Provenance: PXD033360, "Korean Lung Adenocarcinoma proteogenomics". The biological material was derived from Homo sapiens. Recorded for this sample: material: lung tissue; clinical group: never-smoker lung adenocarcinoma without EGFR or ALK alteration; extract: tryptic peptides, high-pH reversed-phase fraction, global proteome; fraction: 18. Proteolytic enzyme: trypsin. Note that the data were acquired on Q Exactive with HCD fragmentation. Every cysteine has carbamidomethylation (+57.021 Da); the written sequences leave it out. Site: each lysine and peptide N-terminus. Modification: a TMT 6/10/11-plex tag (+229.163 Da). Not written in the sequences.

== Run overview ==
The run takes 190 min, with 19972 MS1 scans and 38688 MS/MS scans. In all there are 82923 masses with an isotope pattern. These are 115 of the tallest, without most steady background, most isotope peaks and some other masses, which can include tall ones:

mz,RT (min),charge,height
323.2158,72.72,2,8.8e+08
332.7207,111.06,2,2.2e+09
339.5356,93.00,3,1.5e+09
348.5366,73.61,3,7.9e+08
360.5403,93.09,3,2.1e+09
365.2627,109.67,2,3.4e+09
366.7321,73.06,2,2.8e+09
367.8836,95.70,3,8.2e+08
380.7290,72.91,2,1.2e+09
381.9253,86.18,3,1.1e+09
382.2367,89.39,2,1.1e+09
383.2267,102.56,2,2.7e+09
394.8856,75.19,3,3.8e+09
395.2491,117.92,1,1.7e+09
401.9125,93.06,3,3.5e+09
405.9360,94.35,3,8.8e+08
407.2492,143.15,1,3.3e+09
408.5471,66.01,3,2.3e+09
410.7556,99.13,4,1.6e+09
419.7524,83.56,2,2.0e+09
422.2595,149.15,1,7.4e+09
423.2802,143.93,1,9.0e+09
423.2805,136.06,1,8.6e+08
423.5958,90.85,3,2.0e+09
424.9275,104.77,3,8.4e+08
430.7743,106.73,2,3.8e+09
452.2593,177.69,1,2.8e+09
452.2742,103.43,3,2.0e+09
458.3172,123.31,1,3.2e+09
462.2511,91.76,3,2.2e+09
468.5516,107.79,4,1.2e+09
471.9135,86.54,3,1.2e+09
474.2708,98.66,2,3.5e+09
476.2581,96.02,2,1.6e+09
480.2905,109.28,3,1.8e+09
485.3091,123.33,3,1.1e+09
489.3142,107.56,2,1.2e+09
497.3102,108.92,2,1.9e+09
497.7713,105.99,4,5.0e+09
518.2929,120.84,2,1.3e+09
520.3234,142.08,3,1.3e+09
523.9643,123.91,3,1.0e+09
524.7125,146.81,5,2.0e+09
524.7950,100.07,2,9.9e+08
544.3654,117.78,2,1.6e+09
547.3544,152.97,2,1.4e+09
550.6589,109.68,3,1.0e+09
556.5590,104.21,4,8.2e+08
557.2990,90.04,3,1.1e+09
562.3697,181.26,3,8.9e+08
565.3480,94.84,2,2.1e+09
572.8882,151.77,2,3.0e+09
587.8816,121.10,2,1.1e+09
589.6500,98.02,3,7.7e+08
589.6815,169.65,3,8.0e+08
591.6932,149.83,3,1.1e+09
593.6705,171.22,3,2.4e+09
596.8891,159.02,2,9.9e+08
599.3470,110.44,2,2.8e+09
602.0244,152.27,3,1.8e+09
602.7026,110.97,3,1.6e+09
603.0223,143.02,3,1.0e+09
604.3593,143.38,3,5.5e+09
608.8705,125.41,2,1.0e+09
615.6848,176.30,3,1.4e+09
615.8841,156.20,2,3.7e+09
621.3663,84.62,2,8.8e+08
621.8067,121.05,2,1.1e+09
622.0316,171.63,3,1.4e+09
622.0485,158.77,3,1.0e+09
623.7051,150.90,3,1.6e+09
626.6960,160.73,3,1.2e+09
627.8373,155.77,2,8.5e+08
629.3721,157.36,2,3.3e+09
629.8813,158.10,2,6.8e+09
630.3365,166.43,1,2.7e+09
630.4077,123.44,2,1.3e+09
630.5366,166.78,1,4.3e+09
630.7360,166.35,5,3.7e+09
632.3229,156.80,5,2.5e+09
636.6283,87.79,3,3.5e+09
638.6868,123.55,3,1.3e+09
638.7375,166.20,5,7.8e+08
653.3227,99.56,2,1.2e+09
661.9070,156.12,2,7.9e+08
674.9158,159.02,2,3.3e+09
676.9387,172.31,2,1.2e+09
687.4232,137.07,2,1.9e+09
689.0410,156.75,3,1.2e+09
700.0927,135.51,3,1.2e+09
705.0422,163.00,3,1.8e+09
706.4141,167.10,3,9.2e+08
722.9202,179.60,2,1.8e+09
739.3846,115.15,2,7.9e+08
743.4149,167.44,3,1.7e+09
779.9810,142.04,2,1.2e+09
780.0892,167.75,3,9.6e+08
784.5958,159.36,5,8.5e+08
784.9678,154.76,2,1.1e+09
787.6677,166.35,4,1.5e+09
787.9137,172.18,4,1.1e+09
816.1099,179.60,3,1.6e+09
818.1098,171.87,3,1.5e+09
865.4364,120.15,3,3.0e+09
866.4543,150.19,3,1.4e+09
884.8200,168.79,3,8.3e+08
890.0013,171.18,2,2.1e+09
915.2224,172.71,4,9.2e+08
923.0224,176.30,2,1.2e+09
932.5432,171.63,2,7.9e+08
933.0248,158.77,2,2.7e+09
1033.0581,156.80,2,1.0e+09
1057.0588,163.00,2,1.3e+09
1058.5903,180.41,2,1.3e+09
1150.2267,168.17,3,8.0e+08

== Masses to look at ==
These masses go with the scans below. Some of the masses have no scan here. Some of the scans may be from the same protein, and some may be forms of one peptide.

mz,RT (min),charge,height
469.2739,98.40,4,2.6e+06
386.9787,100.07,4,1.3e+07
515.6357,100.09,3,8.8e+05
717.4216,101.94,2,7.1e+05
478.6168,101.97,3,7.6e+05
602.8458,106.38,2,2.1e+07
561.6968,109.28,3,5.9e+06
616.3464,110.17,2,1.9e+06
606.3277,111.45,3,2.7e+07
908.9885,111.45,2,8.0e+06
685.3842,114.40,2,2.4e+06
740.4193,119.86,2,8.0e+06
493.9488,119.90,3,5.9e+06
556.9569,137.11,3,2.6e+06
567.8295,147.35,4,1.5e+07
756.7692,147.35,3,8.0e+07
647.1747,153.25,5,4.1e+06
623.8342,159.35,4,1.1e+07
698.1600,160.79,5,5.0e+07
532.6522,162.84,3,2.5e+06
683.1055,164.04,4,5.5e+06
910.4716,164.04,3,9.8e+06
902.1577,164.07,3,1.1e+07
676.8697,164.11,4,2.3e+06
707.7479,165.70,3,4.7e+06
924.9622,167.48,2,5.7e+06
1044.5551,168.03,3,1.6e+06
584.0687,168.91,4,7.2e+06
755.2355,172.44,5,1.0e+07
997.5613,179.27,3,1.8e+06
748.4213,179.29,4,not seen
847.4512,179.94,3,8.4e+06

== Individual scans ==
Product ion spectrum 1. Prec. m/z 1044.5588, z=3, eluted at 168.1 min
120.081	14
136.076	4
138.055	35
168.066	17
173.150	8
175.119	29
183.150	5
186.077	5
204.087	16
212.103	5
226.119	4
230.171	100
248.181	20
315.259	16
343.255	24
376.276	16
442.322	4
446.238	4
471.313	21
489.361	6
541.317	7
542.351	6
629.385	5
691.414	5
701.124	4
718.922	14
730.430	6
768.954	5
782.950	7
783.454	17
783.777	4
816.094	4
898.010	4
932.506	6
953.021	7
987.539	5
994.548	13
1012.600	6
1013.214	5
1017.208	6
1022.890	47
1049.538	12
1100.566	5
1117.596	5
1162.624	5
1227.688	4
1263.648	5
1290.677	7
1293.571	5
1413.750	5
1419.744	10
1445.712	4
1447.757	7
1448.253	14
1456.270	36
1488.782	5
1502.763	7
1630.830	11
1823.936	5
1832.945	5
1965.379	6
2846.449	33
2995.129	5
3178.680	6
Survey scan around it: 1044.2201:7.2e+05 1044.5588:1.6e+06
Explained peaks:
175.119 → y1 +R
446.238 → y4 +AAE
1049.538 → y9
1162.624 → y10 +I
1290.677 → y11 +Q
343.255 → b1 +I
471.313 → b2 +Q
542.351 → b3 +A
629.385 → b4 +S
730.430 → b5 +T
932.506 → b7 +MA
718.922 → b9++ +FK
782.950 → b10++ +Q
1502.763 → y13-CH4SO
1630.830 → y14-CH4SO
1823.936 → b12-NH3
315.259 → a1
1022.890 → parent-CH4SO+++
120.081 → imm F
230.171 → tag ion
783.454 → b10++ M+1
Possible peptides:
  IQASTMAFKQM(+15.99)EQISQFLQAAER as its M+1 isotope: fairly confident

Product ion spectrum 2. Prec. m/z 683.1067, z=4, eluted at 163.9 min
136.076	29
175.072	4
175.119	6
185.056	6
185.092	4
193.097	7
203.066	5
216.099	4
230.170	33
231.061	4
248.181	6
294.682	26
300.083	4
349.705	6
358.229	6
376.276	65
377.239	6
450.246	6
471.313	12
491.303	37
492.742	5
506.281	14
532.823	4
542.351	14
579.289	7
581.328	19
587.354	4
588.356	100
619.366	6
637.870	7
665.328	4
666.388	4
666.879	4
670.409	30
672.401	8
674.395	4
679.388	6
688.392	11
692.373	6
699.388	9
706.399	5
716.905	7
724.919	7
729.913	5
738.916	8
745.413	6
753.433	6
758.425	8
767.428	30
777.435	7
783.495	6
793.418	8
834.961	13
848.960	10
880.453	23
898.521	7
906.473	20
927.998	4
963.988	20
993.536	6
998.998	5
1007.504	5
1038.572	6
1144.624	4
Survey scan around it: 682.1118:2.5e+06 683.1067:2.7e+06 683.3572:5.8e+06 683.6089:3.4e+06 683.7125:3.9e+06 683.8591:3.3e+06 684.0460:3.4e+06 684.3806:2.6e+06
Explained peaks:
376.276 → y1 +K
491.303 → y2 +D
588.356 → y3 +P
294.682 → y3++
377.239 → b1 +F
506.281 → b2 +E
619.366 → b3 +I
706.399 → b4 +S
777.435 → b5 +A
581.328 → b8++ +IRD
637.870 → b9++ +L
688.392 → b10++ +T
738.916 → b11++ +T
767.428 → b12++ +G
848.960 → b13++ +Y
906.473 → b14++ +D
963.988 → b15++ +D
1007.504 → b16++ +S
699.388 → y4-NH3
349.705 → y4-H2O++
1144.624 → b8-NH3
679.388 → b10-H2O++
729.913 → b11-H2O++
758.425 → b12-H2O++
998.998 → b16-NH3++
175.072 → internal-DS-CO
185.056 → internal-DS-H2O
203.066 → internal-DS
216.099 → internal-SQ
231.061 → internal-DD
136.076 → imm Y
230.170 → tag ion
Possible peptides:
  FEISAIRDLTTGYDDSQPDK: confident

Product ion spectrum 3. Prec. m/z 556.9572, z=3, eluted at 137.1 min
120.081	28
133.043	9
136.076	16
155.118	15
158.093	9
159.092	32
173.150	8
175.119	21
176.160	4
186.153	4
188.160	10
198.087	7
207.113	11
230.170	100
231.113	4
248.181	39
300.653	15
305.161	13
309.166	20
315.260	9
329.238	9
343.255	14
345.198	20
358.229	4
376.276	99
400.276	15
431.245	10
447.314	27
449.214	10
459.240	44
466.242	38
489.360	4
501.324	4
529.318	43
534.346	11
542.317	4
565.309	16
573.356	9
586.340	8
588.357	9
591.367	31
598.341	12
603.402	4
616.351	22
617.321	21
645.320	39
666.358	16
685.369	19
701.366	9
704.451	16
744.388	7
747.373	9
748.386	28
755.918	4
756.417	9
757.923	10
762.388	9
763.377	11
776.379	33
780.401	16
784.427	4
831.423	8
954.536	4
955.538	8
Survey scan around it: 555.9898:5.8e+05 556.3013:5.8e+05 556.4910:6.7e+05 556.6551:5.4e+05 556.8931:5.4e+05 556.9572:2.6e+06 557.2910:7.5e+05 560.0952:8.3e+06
Explained peaks:
175.119 → y1 +R
466.242 → y4 +GSF
565.309 → y5 +V
666.358 → y6 +T
780.401 → y7 +N
343.255 → b1 +L
400.276 → b2 +G
529.318 → b3 +E
616.351 → b4 +S
776.379 → b5 +C
158.093 → y1-NH3
305.161 → y2-NH3
449.214 → y4-NH3
762.388 → y7-H2O
763.377 → y7-NH3
598.341 → b4-H2O
315.260 → a1
501.324 → a3
588.357 → a4
748.386 → a5
120.081 → imm F
133.043 → imm C(cam)
230.170 → tag ion
Possible peptides:
  LGESCINTVGSFR: confident

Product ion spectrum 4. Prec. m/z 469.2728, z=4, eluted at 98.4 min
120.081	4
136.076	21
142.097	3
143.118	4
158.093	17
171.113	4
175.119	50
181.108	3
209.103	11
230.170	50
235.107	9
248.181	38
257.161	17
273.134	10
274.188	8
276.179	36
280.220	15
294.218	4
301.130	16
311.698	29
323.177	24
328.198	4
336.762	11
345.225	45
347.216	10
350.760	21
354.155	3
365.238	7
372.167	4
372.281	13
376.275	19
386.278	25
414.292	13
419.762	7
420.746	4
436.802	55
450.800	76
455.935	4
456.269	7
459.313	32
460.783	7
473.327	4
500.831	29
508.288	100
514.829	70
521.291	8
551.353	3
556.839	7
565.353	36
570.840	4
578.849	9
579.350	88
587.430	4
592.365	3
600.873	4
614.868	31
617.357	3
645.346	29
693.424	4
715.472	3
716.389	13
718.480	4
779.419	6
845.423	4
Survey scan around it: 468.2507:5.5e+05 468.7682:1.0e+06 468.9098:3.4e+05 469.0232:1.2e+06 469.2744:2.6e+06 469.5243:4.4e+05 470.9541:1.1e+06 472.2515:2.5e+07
Explained peaks:
175.119 → y1 +R
274.188 → y2 +V
345.225 → y3 +A
508.288 → y4 +Y
645.346 → y5 +H
323.177 → y5++
716.389 → y6 +A
845.423 → y7 +E
587.430 → b1 +K
294.218 → b1++
350.760 → b2++ +L
386.278 → b3++ +A
450.800 → b4++ +E
514.829 → b5++ +Q
579.350 → b6++ +E
614.868 → b7++ +A
455.935 → b8+++ +H
158.093 → y1-NH3
257.161 → y2-NH3
328.198 → y3-NH3
570.840 → b6-NH3++
143.118 → internal-AV-CO
171.113 → internal-AV
181.108 → internal-AH-CO
209.103 → internal-AH
235.107 → internal-YA
273.134 → internal-HY-CO
301.130 → internal-HY
372.167 → internal-AHY
136.076 → imm Y
230.170 → tag ion
456.269 → b8+++ M+1
Possible peptides:
  KLAEQEAHYAVR as its M+1 isotope: confident

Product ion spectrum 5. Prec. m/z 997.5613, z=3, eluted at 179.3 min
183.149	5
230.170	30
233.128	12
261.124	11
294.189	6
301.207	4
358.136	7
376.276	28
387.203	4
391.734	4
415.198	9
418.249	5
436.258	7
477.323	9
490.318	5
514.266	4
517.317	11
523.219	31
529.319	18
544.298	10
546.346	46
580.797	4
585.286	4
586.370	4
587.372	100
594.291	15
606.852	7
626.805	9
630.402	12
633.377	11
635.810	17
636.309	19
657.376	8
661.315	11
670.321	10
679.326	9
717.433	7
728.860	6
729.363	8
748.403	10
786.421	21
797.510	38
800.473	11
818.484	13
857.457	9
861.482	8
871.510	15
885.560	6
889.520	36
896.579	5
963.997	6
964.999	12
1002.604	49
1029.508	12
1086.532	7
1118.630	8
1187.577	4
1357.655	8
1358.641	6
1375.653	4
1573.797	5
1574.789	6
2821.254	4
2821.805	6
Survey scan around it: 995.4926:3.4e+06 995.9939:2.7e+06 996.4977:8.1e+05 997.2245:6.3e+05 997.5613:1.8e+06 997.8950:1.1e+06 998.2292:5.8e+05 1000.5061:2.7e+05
Explained peaks:
376.276 → y1 +K
490.318 → y2 +N
587.372 → y3 +P
294.189 → y3++
797.510 → y5 +PI
896.579 → y6 +V
418.249 → b2 +TS
517.317 → b3 +V
630.402 → b4 +L
717.433 → b5 +S
818.484 → b6 +T
889.520 → b7 +A
1002.604 → b8 +L
800.473 → b6-H2O
871.510 → b7-H2O
233.128 → internal-PY-CO
261.124 → internal-PY
358.136 → internal-NQD
523.219 → internal-PYFD
230.170 → tag ion
Possible peptides:
  TSVLSTALPYFDLVNQDVPIPNK as its M+1 isotope: confident

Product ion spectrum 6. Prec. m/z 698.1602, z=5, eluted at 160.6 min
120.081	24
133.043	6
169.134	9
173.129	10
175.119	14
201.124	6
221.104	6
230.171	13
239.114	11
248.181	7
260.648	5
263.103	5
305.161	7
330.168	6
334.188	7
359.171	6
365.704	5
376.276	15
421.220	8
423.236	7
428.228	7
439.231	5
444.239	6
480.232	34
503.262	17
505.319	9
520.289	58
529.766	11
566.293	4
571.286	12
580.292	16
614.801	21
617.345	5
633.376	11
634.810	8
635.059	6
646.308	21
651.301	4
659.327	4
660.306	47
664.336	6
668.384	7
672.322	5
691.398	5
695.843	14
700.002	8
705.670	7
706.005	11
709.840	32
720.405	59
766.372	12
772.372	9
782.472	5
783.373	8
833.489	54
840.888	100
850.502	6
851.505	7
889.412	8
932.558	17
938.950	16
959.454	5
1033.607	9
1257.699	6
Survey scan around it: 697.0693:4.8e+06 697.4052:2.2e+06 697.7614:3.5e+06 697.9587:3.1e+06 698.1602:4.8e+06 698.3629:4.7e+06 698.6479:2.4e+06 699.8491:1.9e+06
Explained peaks:
175.119 → y1 +R
423.236 → y3 +TF
520.289 → y4 +P
260.648 → y4++
633.376 → y5 +L
720.405 → y6 +S
833.489 → y7 +I
932.558 → y8 +V
1033.607 → y9 +T
1257.699 → y11 +SH
959.454 → b6
480.232 → b6++
529.766 → b7++ +V
580.292 → b8++ +T
660.306 → b9++ +C
709.840 → b10++ +V
783.373 → b11++ +F
840.888 → b12++ +D
889.412 → b13++ +P
938.950 → b14++ +V
705.670 → b16+++ +HT
772.372 → b18+++ +IS
305.161 → y2-NH3
503.262 → y4-NH3
571.286 → b8-H2O++
651.301 → b9-H2O++
173.129 → internal-VT-CO
201.124 → internal-VT
221.104 → internal-HT-H2O
239.114 → internal-HT
263.103 → internal-FD
334.188 → internal-PVH
439.231 → internal-HTIS
120.081 → imm F
133.043 → imm C(cam)
230.171 → tag ion
706.005 → b16+++ M+1
Possible peptides:
  SCRPNDVTCVFDPVHTISHTVISLPTFR as its M+2 isotope: confident

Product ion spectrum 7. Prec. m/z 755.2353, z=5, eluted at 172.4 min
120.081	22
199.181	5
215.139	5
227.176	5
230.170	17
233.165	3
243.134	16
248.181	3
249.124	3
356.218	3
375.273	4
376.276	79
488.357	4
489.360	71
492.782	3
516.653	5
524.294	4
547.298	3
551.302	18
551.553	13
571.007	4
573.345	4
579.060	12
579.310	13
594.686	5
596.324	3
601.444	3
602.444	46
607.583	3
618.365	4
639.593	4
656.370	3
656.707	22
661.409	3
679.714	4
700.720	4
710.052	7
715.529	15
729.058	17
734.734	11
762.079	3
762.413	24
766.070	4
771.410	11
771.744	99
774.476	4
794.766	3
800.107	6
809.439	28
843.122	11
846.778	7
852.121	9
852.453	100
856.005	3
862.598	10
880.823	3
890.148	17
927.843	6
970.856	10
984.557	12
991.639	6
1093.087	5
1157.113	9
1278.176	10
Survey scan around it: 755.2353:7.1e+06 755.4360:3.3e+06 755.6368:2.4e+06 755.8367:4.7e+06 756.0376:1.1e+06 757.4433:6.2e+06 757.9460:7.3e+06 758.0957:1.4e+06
Explained peaks:
376.276 → y1 +K
489.360 → y2 +L
602.444 → y3 +L
715.529 → y4 +L
862.598 → y5 +F
991.639 → y6 +E
573.345 → b3 +TLE
774.476 → b10++
516.653 → b10+++
856.005 → b11++ +Y
571.007 → b11+++
594.686 → b12+++ +A
618.365 → b13+++ +A
984.557 → b14++ +D
656.707 → b14+++
710.052 → b15+++ +C
1093.087 → b16++ +G
729.058 → b16+++
1157.113 → b17++ +Q
771.744 → b17+++
809.439 → b18+++ +L
1278.176 → b19++ +E
852.453 → b19+++
890.148 → b20+++ +I
927.843 → b21+++ +L
970.856 → b22+++ +E
199.181 → internal-IL-CO
215.139 → internal-LE-CO
227.176 → internal-IL
243.134 → internal-LE
356.218 → internal-LEI
120.081 → imm F
230.170 → tag ion
Possible peptides:
  TLEGGRKPLHYAADCGQLEILEFLLLK: confident

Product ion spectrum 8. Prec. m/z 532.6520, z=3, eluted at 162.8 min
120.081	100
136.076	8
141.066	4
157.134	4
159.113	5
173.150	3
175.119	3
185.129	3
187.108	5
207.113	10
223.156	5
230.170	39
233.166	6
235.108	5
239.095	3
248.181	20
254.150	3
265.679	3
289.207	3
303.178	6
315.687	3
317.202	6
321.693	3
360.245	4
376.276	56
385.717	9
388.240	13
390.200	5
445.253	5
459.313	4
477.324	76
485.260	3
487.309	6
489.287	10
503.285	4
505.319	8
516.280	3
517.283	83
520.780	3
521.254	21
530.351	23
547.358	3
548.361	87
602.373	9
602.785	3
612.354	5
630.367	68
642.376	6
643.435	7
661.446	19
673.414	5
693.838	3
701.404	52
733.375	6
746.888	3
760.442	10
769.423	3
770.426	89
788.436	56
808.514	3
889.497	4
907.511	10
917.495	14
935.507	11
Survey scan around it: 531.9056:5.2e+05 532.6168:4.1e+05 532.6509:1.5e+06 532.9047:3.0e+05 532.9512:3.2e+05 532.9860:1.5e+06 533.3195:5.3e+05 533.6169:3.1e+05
Explained peaks:
376.276 → y1 +K
477.324 → y2 +T
548.361 → y3 +A
661.446 → y4 +L
808.514 → y5 +F
317.202 → b1 +S
388.240 → b2 +A
517.283 → b3 +E
630.367 → b4 +L
701.404 → b5 +A
788.436 → b6 +S
935.507 → b7 +F
459.313 → y2-H2O
530.351 → y3-H2O
265.679 → y3-H2O++
643.435 → y4-H2O
612.354 → b4-H2O
770.426 → b6-H2O
917.495 → b7-H2O
289.207 → a1
360.245 → a2
489.287 → a3
602.373 → a4
673.414 → a5
760.442 → a6
907.511 → a7
157.134 → internal-LA-CO
185.129 → internal-LA
207.113 → internal-SF-CO
235.108 → internal-SF
120.081 → imm F
230.170 → tag ion
Possible peptides:
  SAELASFLATK: confident

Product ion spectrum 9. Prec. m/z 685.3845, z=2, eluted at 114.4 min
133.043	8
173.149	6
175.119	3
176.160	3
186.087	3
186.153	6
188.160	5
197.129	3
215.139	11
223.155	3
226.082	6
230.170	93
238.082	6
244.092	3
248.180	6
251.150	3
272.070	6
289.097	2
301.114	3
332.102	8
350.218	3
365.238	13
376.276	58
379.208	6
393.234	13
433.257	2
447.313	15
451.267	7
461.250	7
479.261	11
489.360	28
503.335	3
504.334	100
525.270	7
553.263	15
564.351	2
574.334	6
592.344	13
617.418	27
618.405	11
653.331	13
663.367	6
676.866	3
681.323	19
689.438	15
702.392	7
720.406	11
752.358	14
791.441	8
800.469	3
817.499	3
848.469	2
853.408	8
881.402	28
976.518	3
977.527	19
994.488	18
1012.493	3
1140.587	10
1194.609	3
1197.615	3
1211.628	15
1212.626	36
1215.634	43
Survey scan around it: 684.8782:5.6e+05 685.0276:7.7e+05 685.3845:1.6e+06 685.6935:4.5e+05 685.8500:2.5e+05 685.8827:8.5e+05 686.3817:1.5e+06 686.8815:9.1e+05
Explained peaks:
376.276 → y1 +K
489.360 → y2 +L
618.405 → y3 +E
689.438 → y4 +A
817.499 → y5 +Q
977.527 → y6 +C
393.234 → b1 +Y
553.263 → b2 +C
681.323 → b3 +Q
752.358 → b4 +A
881.402 → b5 +E
994.488 → b6 +L
800.469 → y5-NH3
365.238 → a1
525.270 → a2
653.331 → a3
853.408 → a5
676.866 → parent-NH3++
133.043 → imm C(cam)
230.170 → tag ion
Possible peptides:
  YCQAELK: fairly confident

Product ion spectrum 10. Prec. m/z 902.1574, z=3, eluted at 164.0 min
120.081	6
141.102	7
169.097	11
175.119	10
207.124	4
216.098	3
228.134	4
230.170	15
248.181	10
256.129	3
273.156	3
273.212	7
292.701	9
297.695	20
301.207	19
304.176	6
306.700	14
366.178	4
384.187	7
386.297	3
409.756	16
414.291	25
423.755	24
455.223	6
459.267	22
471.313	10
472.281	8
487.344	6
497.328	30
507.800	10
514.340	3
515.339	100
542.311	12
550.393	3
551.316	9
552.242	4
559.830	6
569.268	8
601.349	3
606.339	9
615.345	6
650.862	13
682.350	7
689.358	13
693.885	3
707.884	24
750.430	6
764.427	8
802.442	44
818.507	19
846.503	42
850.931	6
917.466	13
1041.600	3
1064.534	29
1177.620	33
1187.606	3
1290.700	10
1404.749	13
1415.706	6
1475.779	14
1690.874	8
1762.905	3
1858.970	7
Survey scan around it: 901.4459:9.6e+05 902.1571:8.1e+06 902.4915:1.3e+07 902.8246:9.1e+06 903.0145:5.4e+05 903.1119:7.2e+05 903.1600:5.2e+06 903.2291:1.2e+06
Explained peaks:
175.119 → y1 +R
459.267 → y4 +GNL
689.358 → y6 +TE
802.442 → y7 +I
917.466 → y8 +D
1064.534 → y9 +F
1177.620 → y10 +I
1290.700 → y11 +I
1404.749 → y12 +N
1475.779 → y13 +A
1690.874 → y15 +SQ
1858.970 → y17 +PA
301.207 → b1 +A
414.291 → b2 +I
515.339 → b3 +T
846.503 → b6 +PPH
423.755 → b6++
472.281 → b7++ +P
507.800 → b8++ +A
551.316 → b9++ +S
615.345 → b10++ +Q
650.862 → b11++ +A
707.884 → b12++ +N
764.427 → b13++ +I
497.328 → b3-H2O
542.311 → b9-H2O++
606.339 → b10-H2O++
273.212 → a1
386.297 → a2
487.344 → a3
818.507 → a6
141.102 → internal-PA-CO
169.097 → internal-PA
216.098 → internal-SQ
228.134 → internal-NI
256.129 → internal-PAS
384.187 → internal-PASQ
455.223 → internal-PASQA
569.268 → internal-PASQAN
120.081 → imm F
230.170 → tag ion
Possible peptides:
  AITPPHPASQANIIFDITEGNLR: confident

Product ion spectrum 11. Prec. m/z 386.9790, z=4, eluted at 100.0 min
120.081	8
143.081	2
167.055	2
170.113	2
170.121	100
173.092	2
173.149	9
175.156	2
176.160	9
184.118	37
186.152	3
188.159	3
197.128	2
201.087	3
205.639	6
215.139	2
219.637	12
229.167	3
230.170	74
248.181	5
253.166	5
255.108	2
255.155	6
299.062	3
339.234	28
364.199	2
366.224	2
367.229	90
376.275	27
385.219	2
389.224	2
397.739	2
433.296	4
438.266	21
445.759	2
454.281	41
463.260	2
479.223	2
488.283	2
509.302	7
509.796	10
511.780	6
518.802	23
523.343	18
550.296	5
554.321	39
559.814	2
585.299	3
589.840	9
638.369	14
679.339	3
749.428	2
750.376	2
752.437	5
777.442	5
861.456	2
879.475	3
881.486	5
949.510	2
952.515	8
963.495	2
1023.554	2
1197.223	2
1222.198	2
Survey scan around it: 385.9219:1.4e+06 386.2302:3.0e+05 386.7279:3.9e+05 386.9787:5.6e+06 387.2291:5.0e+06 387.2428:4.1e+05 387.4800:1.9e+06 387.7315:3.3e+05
Explained peaks:
376.275 → y1 +K
523.343 → y2 +F
638.369 → y3 +D
397.739 → y4++ +R
454.281 → y5++ +L
518.802 → y6++ +E
554.321 → y7++ +A
589.840 → y8++ +A
367.229 → b1 +H
184.118 → b1++
438.266 → b2 +A
219.637 → b2++
509.302 → b3 +A
255.155 → b3++
511.780 → b7++
777.442 → y4-NH3
389.224 → y4-NH3++
509.796 → y6-H2O++
445.759 → b6-NH3++
339.234 → a1
143.081 → internal-AA
173.092 → internal-AE-CO
201.087 → internal-AE
385.219 → internal-LRD
120.081 → imm F
230.170 → tag ion
Possible peptides:
  HAAELRDFK: confident

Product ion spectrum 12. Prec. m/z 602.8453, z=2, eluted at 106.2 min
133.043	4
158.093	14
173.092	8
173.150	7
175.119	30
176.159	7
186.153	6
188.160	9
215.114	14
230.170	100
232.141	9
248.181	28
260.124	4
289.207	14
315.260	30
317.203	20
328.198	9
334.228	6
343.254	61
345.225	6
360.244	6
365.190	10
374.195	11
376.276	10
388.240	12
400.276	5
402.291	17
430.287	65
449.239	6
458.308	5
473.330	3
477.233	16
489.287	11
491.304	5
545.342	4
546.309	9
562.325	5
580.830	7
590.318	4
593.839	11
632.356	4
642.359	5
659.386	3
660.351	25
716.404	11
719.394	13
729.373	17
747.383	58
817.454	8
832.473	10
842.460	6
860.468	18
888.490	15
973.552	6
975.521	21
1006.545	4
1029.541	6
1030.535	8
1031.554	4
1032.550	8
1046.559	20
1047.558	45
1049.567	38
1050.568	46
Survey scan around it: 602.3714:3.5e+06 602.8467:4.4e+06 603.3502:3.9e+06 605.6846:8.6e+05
Explained peaks:
175.119 → y1 +R
232.141 → y2 +G
345.225 → y3 +L
458.308 → y4 +I
545.342 → y5 +S
659.386 → y6 +N
716.404 → y7 +G
817.454 → y8 +T
888.490 → y9 +A
317.203 → b1 +S
388.240 → b2 +A
489.287 → b3 +T
546.309 → b4 +G
660.351 → b5 +N
747.383 → b6 +S
860.468 → b7 +I
973.552 → b8 +L
158.093 → y1-NH3
215.114 → y2-NH3
328.198 → y3-NH3
642.359 → y6-NH3
729.373 → b6-H2O
842.460 → b7-H2O
289.207 → a1
360.244 → a2
632.356 → a5
719.394 → a6
832.473 → a7
593.839 → parent-H2O++
230.170 → tag ion
Possible peptides:
  SATGNSILGR: confident

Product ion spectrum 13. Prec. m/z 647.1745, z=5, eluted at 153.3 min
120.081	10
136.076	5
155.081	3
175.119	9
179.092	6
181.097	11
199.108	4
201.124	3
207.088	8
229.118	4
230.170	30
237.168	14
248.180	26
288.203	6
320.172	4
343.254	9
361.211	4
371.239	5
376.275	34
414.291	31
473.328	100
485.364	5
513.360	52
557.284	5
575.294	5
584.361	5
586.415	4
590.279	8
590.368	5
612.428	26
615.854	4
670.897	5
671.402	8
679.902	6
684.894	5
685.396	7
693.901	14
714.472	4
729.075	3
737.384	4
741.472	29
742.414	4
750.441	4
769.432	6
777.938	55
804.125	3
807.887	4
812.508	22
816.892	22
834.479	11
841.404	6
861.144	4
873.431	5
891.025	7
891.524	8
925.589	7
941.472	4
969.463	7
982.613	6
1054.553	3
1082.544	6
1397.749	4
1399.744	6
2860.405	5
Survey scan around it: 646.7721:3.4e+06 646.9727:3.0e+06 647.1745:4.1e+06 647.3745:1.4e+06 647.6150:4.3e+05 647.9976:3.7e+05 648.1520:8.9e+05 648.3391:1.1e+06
Explained peaks:
376.275 → y1 +K
473.328 → y2 +P
237.168 → y2++
586.415 → y3 +L
714.472 → y4 +Q
777.938 → y11++
834.479 → y12++ +L
891.025 → y13++ +L
343.254 → b1 +L
414.291 → b2 +A
513.360 → b3 +V
612.428 → b4 +V
741.472 → b5 +E
812.508 → b6 +A
925.589 → b7 +L
982.613 → b8 +G
485.364 → a3
155.081 → internal-GP
201.124 → internal-VE-CO
229.118 → internal-VE
230.170 → tag ion
891.524 → y13++ M+1
Possible peptides:
  LAVVEALGPM(+15.99)SHLLPSERLEEQLPK as its M+1 isotope: leaning
  LAVVEALGP(+15.99)MSHLLPSERLEEQLPK as its M+1 isotope: doubtful

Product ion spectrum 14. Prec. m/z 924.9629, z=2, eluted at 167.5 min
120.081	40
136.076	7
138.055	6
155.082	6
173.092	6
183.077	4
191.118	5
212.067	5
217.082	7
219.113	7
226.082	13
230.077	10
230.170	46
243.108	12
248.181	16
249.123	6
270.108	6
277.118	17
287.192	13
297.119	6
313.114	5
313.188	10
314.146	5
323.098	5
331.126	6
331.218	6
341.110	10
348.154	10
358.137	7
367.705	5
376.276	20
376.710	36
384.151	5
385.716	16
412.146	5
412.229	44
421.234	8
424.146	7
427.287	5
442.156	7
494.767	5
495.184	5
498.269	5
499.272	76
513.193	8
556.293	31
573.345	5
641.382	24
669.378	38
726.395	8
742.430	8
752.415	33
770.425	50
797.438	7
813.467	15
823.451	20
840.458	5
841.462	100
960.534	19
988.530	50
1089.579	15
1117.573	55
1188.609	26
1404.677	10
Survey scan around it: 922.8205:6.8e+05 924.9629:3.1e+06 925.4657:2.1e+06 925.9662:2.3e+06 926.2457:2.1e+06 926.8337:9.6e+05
Explained peaks:
287.192 → b1 +G
499.272 → b3 +PD
556.293 → b4 +G
669.378 → b5 +L
770.425 → b6 +T
841.462 → b7 +A
988.530 → b8 +F
1117.573 → b9 +E
1188.609 → b10 +A
1404.677 → b12 +TD
313.188 → y3-H2O
752.415 → b6-H2O
823.451 → b7-H2O
641.382 → a5
742.430 → a6
813.467 → a7
960.534 → a8
1089.579 → a9
155.082 → internal-TA-H2O
173.092 → internal-TA
191.118 → internal-AF-CO
217.082 → internal-TD
219.113 → internal-AF
230.077 → internal-DN
243.108 → internal-NQ
249.123 → internal-FE-CO
270.108 → internal-PDG
277.118 → internal-FE
313.114 → internal-TDN-H2O
314.146 → internal-NQA
331.126 → internal-TDN
348.154 → internal-AFE
358.137 → internal-DNQ
120.081 → imm F
230.170 → tag ion
Possible peptides:
  GPDGLTAFEATDNQAI: confident

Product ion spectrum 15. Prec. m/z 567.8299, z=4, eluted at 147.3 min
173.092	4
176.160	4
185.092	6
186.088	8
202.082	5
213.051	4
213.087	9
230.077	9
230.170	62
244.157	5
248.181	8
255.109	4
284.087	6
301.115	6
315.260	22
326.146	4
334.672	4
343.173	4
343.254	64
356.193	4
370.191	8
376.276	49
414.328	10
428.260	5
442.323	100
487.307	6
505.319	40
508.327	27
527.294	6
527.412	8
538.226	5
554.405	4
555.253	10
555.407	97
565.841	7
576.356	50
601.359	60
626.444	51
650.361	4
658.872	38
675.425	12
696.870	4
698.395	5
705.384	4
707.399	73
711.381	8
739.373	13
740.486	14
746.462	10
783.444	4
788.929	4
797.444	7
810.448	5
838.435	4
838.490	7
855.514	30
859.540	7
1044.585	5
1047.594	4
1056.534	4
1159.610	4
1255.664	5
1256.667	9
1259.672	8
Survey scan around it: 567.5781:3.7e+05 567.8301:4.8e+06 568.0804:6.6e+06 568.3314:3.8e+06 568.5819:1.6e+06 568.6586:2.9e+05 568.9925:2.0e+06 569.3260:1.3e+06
Explained peaks:
376.276 → y1 +K
505.319 → y2 +E
576.356 → y3 +A
675.425 → y4 +V
746.462 → y5 +A
859.540 → y6 +L
508.327 → y7++ +R
565.841 → y8++ +D
601.359 → y9++ +A
658.872 → y10++ +D
707.399 → y11++ +P
343.254 → b1 +I
442.323 → b2 +V
555.407 → b3 +L
626.444 → b4 +A
740.486 → b5 +N
855.514 → b6 +D
705.384 → b11++
797.444 → b13++ +LA
487.307 → y2-H2O
244.157 → y2-H2O++
650.361 → y10-NH3++
698.395 → y11-H2O++
838.490 → b6-NH3
696.870 → b11-NH3++
788.929 → b13-NH3++
315.260 → a1
414.328 → a2
527.412 → a3
185.092 → internal-DP-CO
186.088 → internal-AN
202.082 → internal-ND-CO
213.087 → internal-DP
230.077 → internal-ND
301.115 → internal-AND
343.173 → internal-ADR
555.253 → internal-PDADR
230.170 → tag ion
Possible peptides:
  IVLANDPDADRLAVAEK: confident

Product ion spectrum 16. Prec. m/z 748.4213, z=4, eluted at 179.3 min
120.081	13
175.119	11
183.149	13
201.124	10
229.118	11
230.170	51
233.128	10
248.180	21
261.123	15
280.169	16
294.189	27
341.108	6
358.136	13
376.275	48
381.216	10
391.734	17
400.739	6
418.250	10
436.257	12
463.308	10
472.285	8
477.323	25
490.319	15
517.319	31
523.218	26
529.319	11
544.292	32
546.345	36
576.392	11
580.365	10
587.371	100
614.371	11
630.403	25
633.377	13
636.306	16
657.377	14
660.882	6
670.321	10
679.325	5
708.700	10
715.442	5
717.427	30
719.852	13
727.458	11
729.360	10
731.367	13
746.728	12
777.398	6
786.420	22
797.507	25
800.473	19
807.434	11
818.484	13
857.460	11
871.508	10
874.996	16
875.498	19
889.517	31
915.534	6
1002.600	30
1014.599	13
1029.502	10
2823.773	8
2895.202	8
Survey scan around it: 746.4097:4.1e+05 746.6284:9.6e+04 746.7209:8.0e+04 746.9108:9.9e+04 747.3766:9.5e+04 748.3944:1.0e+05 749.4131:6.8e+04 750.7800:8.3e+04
Explained peaks:
376.275 → y1 +K
490.319 → y2 +N
587.371 → y3 +P
294.189 → y3++
797.507 → y5 +PI
418.250 → b2 +TS
517.319 → b3 +V
630.403 → b4 +L
717.427 → b5 +S
818.484 → b6 +T
889.517 → b7 +A
1002.600 → b8 +L
800.473 → b6-H2O
871.508 → b7-H2O
358.136 → internal-NQD
523.218 → internal-PYFD
636.306 → internal-PYFDL
120.081 → imm F
230.170 → tag ion
Possible peptides:
  TSVLSTALPYFDLVNQDVPIPNK as its M+1 isotope: fairly confident

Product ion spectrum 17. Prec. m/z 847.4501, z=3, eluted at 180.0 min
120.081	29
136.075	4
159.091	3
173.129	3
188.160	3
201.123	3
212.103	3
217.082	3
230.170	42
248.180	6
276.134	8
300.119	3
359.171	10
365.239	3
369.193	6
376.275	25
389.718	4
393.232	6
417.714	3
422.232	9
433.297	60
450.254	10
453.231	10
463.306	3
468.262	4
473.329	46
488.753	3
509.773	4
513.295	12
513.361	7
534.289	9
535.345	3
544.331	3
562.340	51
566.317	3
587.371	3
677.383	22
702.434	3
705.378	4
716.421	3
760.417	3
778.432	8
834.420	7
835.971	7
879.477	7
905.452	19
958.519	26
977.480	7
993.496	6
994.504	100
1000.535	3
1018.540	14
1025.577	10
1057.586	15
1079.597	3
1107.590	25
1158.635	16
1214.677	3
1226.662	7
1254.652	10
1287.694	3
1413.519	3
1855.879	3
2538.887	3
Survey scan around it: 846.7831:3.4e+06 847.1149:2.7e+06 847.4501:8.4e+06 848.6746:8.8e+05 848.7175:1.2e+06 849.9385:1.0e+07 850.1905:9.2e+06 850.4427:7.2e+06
Explained peaks:
376.275 → y1 +K
433.297 → y2 +G
562.340 → y3 +E
958.519 → y6 +D(-18.01)LW
1057.586 → y7 +V
1158.635 → y8 +T
393.232 → b1 +Y
450.254 → b2 +G
677.383 → b4 +IN
778.432 → b5 +T
879.477 → b6 +T
994.504 → b7 +D
1107.590 → b8 +I
1254.652 → b9 +F
544.331 → y3-H2O
760.417 → b5-H2O
977.480 → b7-NH3
365.239 → a1
535.345 → a3
1079.597 → a8
1226.662 → a9
173.129 → internal-TV-CO
201.123 → internal-TV
217.082 → internal-TD
276.134 → internal-FQ
120.081 → imm F
136.075 → imm Y
159.091 → imm W
230.170 → tag ion
Possible peptides:
  YGINTTDIFQTVD(-18.01)LWEGK: fairly confident

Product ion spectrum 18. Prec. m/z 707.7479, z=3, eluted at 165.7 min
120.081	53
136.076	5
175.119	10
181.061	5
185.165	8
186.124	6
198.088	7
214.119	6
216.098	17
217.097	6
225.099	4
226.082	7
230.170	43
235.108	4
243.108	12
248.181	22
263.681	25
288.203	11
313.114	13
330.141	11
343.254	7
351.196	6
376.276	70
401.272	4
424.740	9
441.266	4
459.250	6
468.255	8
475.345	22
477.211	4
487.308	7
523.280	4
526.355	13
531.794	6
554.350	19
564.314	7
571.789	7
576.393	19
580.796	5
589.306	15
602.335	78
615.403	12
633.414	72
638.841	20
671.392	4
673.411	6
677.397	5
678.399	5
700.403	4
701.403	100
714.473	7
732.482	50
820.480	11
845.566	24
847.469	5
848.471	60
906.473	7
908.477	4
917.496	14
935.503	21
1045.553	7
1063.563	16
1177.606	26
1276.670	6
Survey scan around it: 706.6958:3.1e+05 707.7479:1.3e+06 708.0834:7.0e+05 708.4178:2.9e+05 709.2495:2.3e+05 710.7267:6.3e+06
Explained peaks:
376.276 → y1 +K
475.345 → y2 +V
576.393 → y3 +T
633.414 → y4 +G
732.482 → y5 +V
845.566 → y6 +I
343.254 → b1 +L
487.308 → b3 +GS
602.335 → b4 +D
701.403 → b5 +V
848.471 → b6 +F
935.503 → b7 +S
1063.563 → b8 +Q
1177.606 → b9 +N
1276.670 → b10 +V
615.403 → y4-H2O
714.473 → y5-H2O
917.496 → b7-H2O
1045.553 → b8-H2O
673.411 → a5
820.480 → a6
186.124 → internal-NV-CO
198.088 → internal-SQ-H2O
214.119 → internal-NV
216.098 → internal-SQ
217.097 → internal-FS-H2O
235.108 → internal-FS
243.108 → internal-QN
330.141 → internal-SQN
477.211 → internal-FSQN
120.081 → imm F
230.170 → tag ion
Possible peptides:
  LGSDVFSQNVIVGTVK: confident

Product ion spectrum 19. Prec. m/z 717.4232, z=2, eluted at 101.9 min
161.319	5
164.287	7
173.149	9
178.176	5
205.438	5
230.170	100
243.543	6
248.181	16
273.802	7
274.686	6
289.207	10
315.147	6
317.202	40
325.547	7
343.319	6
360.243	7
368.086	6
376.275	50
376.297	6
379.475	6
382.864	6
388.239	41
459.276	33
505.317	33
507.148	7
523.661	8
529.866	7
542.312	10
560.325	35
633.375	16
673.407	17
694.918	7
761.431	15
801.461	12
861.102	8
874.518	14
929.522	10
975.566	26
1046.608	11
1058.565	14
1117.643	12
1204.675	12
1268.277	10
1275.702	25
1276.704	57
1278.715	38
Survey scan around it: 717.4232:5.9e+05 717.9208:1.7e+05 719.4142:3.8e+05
Explained peaks:
376.275 → y1 +K
505.317 → y2 +E
633.375 → y3 +Q
761.431 → y4 +Q
874.518 → y5 +L
975.566 → y6 +T
1046.608 → y7 +A
1117.643 → y8 +A
317.202 → b1 +S
388.239 → b2 +A
459.276 → b3 +A
560.325 → b4 +T
673.407 → b5 +L
801.461 → b6 +Q
929.522 → b7 +Q
1058.565 → b8 +E
542.312 → b4-H2O
289.207 → a1
360.243 → a2
230.170 → tag ion
Possible peptides:
  SAATLQQEK: confident

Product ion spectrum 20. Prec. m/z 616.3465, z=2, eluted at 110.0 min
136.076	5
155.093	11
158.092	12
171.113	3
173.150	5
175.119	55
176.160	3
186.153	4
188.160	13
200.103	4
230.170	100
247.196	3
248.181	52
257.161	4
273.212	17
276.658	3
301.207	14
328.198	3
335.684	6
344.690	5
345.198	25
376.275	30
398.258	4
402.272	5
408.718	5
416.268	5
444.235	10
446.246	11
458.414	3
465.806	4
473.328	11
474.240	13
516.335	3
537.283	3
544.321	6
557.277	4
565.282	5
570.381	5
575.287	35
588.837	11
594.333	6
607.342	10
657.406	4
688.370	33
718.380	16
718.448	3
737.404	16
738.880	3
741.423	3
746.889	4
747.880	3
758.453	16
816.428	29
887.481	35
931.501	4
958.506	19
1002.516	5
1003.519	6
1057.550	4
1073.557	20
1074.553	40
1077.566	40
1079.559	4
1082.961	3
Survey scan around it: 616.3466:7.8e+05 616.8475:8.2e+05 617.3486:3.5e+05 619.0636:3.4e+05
Explained peaks:
175.119 → y1 +R
544.321 → y5
657.406 → y6 +L
758.453 → y7 +T
345.198 → b1 +D
474.240 → b2 +E
575.287 → b3 +T
688.370 → b4 +L
816.428 → b5 +Q
958.506 → b7 +AA
158.092 → y1-NH3
257.161 → y2-NH3
328.198 → y3-NH3
741.423 → y7-NH3
557.277 → b3-H2O
446.246 → a2
607.342 → parent-H2O++
230.170 → tag ion
Possible peptides:
  DETLQAAVR: confident

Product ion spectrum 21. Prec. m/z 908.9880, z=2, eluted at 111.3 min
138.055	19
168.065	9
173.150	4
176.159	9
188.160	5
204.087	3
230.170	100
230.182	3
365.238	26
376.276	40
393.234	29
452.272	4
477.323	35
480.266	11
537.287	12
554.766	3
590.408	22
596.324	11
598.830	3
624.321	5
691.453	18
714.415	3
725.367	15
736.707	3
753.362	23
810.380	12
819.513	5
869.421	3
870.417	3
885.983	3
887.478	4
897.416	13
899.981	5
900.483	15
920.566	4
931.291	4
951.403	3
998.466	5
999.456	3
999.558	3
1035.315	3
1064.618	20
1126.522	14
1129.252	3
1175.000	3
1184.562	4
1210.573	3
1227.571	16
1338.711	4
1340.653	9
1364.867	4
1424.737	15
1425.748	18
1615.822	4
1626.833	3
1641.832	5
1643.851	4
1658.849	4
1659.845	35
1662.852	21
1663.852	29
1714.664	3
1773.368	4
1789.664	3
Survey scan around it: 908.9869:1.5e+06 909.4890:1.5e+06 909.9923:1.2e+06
Explained peaks:
376.276 → y1 +K
477.323 → y2 +T
590.408 → y3 +L
691.453 → y4 +T
819.513 → y5 +Q
920.566 → y6 +T
1064.618 → y8 +GS
1424.737 → y12
393.234 → b1 +Y
480.266 → b2 +S
537.287 → b3 +G
624.321 → b4 +S
753.362 → b5 +E
810.380 → b6 +G
897.416 → b7 +S
998.466 → b8 +T
1126.522 → b9 +Q
1227.571 → b10 +T
1340.653 → b11 +L
365.238 → a1
452.272 → a2
596.324 → a4
725.367 → a5
869.421 → a7
899.981 → parent-H2O++
900.483 → parent-NH3++
230.170 → tag ion
870.417 → a7 M+1
1425.748 → y12 M+1
Possible peptides:
  YSGSEGSTQTLTK: confident

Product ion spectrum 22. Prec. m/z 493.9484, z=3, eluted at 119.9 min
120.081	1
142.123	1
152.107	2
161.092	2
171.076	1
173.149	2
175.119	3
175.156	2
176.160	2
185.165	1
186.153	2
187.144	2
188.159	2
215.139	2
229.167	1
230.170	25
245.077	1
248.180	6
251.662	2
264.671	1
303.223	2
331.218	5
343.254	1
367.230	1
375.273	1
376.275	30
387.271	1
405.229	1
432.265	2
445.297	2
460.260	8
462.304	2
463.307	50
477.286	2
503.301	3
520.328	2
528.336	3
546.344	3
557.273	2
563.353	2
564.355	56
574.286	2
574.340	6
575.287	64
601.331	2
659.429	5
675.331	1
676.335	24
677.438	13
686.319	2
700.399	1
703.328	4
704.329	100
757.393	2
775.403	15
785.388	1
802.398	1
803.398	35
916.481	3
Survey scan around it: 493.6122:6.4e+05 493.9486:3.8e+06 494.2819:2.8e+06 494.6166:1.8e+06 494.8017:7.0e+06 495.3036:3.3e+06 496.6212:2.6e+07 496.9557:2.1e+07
Explained peaks:
376.275 → y1 +K
463.307 → y2 +S
564.355 → y3 +T
677.438 → y4 +L
331.218 → b1 +T
460.260 → b2 +E
575.287 → b3 +D
704.329 → b4 +E
803.398 → b5 +V
916.481 → b6 +L
445.297 → y2-H2O
546.344 → y3-H2O
659.429 → y4-H2O
557.273 → b3-H2O
686.319 → b4-H2O
785.388 → b5-H2O
303.223 → a1
432.265 → a2
676.335 → a4
775.403 → a5
187.144 → internal-LT-CO
215.139 → internal-LT
245.077 → internal-ED
230.170 → tag ion
Possible peptides:
  TEDEVLTSK: confident

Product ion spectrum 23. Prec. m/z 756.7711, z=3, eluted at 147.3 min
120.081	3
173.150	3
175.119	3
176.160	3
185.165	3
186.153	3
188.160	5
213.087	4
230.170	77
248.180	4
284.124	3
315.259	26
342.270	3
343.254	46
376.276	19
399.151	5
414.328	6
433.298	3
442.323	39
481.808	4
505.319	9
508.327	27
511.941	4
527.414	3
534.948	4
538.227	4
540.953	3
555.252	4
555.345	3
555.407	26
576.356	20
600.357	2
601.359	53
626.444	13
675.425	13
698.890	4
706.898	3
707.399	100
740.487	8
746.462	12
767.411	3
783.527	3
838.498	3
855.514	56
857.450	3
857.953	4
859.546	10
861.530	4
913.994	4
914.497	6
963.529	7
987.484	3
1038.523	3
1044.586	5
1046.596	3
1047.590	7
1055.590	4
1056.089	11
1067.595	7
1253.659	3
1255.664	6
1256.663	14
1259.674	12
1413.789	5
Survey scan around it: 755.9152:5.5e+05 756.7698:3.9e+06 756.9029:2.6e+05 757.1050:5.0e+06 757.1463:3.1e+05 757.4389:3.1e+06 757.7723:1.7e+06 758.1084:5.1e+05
Same neutral mass as scan 15, in a different charge state and at about the same time. The peaks in common include that scan's y2, y3, y4, y5, y6, y7++, y9++ and y11++.
Explained peaks:
376.276 → y1 +K
505.319 → y2 +E
576.356 → y3 +A
675.425 → y4 +V
746.462 → y5 +A
859.546 → y6 +L
508.327 → y7++ +R
601.359 → y9++ +AD
1413.789 → y11 +PD
707.399 → y11++
857.450 → y14++ +AND
913.994 → y15++ +L
963.529 → y16++ +V
343.254 → b1 +I
442.323 → b2 +V
555.407 → b3 +L
626.444 → b4 +A
740.487 → b5 +N
855.514 → b6 +D
1067.595 → b8 +PD
1253.659 → b10 +AD
698.890 → y11-NH3++
315.259 → a1
414.328 → a2
527.414 → a3
213.087 → internal-DP
284.124 → internal-PDA
399.151 → internal-DPDA
555.252 → internal-PDADR
230.170 → tag ion
857.953 → y14++ M+1
914.497 → y15++ M+1
Possible peptides:
  IVLANDPDADRLAVAEK: confident

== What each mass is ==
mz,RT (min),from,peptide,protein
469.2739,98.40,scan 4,KLAEQEAHYAVR as its M+1 isotope,GIMAP4
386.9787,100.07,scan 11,HAAELRDFK,OLFML3
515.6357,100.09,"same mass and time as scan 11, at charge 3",HAAELRDFK,OLFML3
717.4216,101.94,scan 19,SAATLQQEK,FBLN1
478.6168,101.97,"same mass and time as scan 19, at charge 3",SAATLQQEK,FBLN1
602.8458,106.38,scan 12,SATGNSILGR,GIMAP4 (or a close relative)
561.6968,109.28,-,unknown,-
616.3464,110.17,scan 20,DETLQAAVR,PNPLA8
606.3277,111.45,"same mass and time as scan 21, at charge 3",YSGSEGSTQTLTK,S100P
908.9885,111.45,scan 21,YSGSEGSTQTLTK,S100P
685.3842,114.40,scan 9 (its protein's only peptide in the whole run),YCQAELK,GBP4 (or a close relative) (rests on one peptide)
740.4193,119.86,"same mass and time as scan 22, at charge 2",TEDEVLTSK,TRIR
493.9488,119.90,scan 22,TEDEVLTSK,TRIR
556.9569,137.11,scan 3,LGESCINTVGSFR,FBLN1
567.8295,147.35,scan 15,IVLANDPDADRLAVAEK,PGM2
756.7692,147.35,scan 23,IVLANDPDADRLAVAEK,PGM2
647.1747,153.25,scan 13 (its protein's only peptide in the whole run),LAVVEALGPM(+15.99)SHLLPSERLEEQLPK as its M+1 isotope (site uncertain),MROH1 (rests on one peptide)
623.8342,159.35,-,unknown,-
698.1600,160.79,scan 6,SCRPNDVTCVFDPVHTISHTVISLPTFR as its M+2 isotope,FBLN1
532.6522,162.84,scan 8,SAELASFLATK,PGM2
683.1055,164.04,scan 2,FEISAIRDLTTGYDDSQPDK,PGM2
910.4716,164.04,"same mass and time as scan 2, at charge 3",FEISAIRDLTTGYDDSQPDK,PGM2
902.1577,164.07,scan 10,AITPPHPASQANIIFDITEGNLR,FBLN1
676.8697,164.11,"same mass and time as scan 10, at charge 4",AITPPHPASQANIIFDITEGNLR,FBLN1
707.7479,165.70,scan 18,LGSDVFSQNVIVGTVK,PNPLA8
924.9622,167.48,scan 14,GPDGLTAFEATDNQAI,MTPN
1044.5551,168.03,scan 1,IQASTMAFKQM(+15.99)EQISQFLQAAER as its M+1 isotope,TAGLN2
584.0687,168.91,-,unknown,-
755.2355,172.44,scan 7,TLEGGRKPLHYAADCGQLEILEFLLLK,MTPN
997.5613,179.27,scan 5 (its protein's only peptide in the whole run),TSVLSTALPYFDLVNQDVPIPNK as its M+1 isotope,MOXD1 (rests on one peptide)
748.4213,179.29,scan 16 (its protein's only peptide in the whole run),TSVLSTALPYFDLVNQDVPIPNK as its M+1 isotope,MOXD1 (rests on one peptide)
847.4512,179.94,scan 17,YGINTTDIFQTVD(-18.01)LWEGK,TAGLN2

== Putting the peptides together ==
- Scans 1 and 17: 2 peptides of Transgelin-2 (TAGLN2, P37802). These scans cover residues 80-120 of its 199 residues.
- Scans 2, 8, 15 and 23: 3 peptides of Phosphopentomutase (PGM2, Q96G03). These scans cover residues 317-333, 447-457 and 513-532 of its 612 residues.
- Scans 3, 6, 10 and 19: 4 peptides of Fibulin-1 (FBLN1, P23142). These scans cover residues 229-241, 563-571, 580-607 and 620-642 of its 703 residues.
- Scans 4 and 12: 2 peptides of GTPase IMAP family member 4 (GIMAP4, Q9NUV9). These scans cover residues 44-53 and 282-293 of its 329 residues. 1 of the peptides could also come from a close relative.
- Scans 7 and 14: 2 peptides of Myotrophin (MTPN, P58546). These scans cover residues 31-57 and 98-113 of its 118 residues.
- Scans 18 and 20: 2 peptides of Calcium-independent phospholipase A2-gamma (PNPLA8, Q9NP80). These scans cover residues 417-425 and 509-524 of its 782 residues.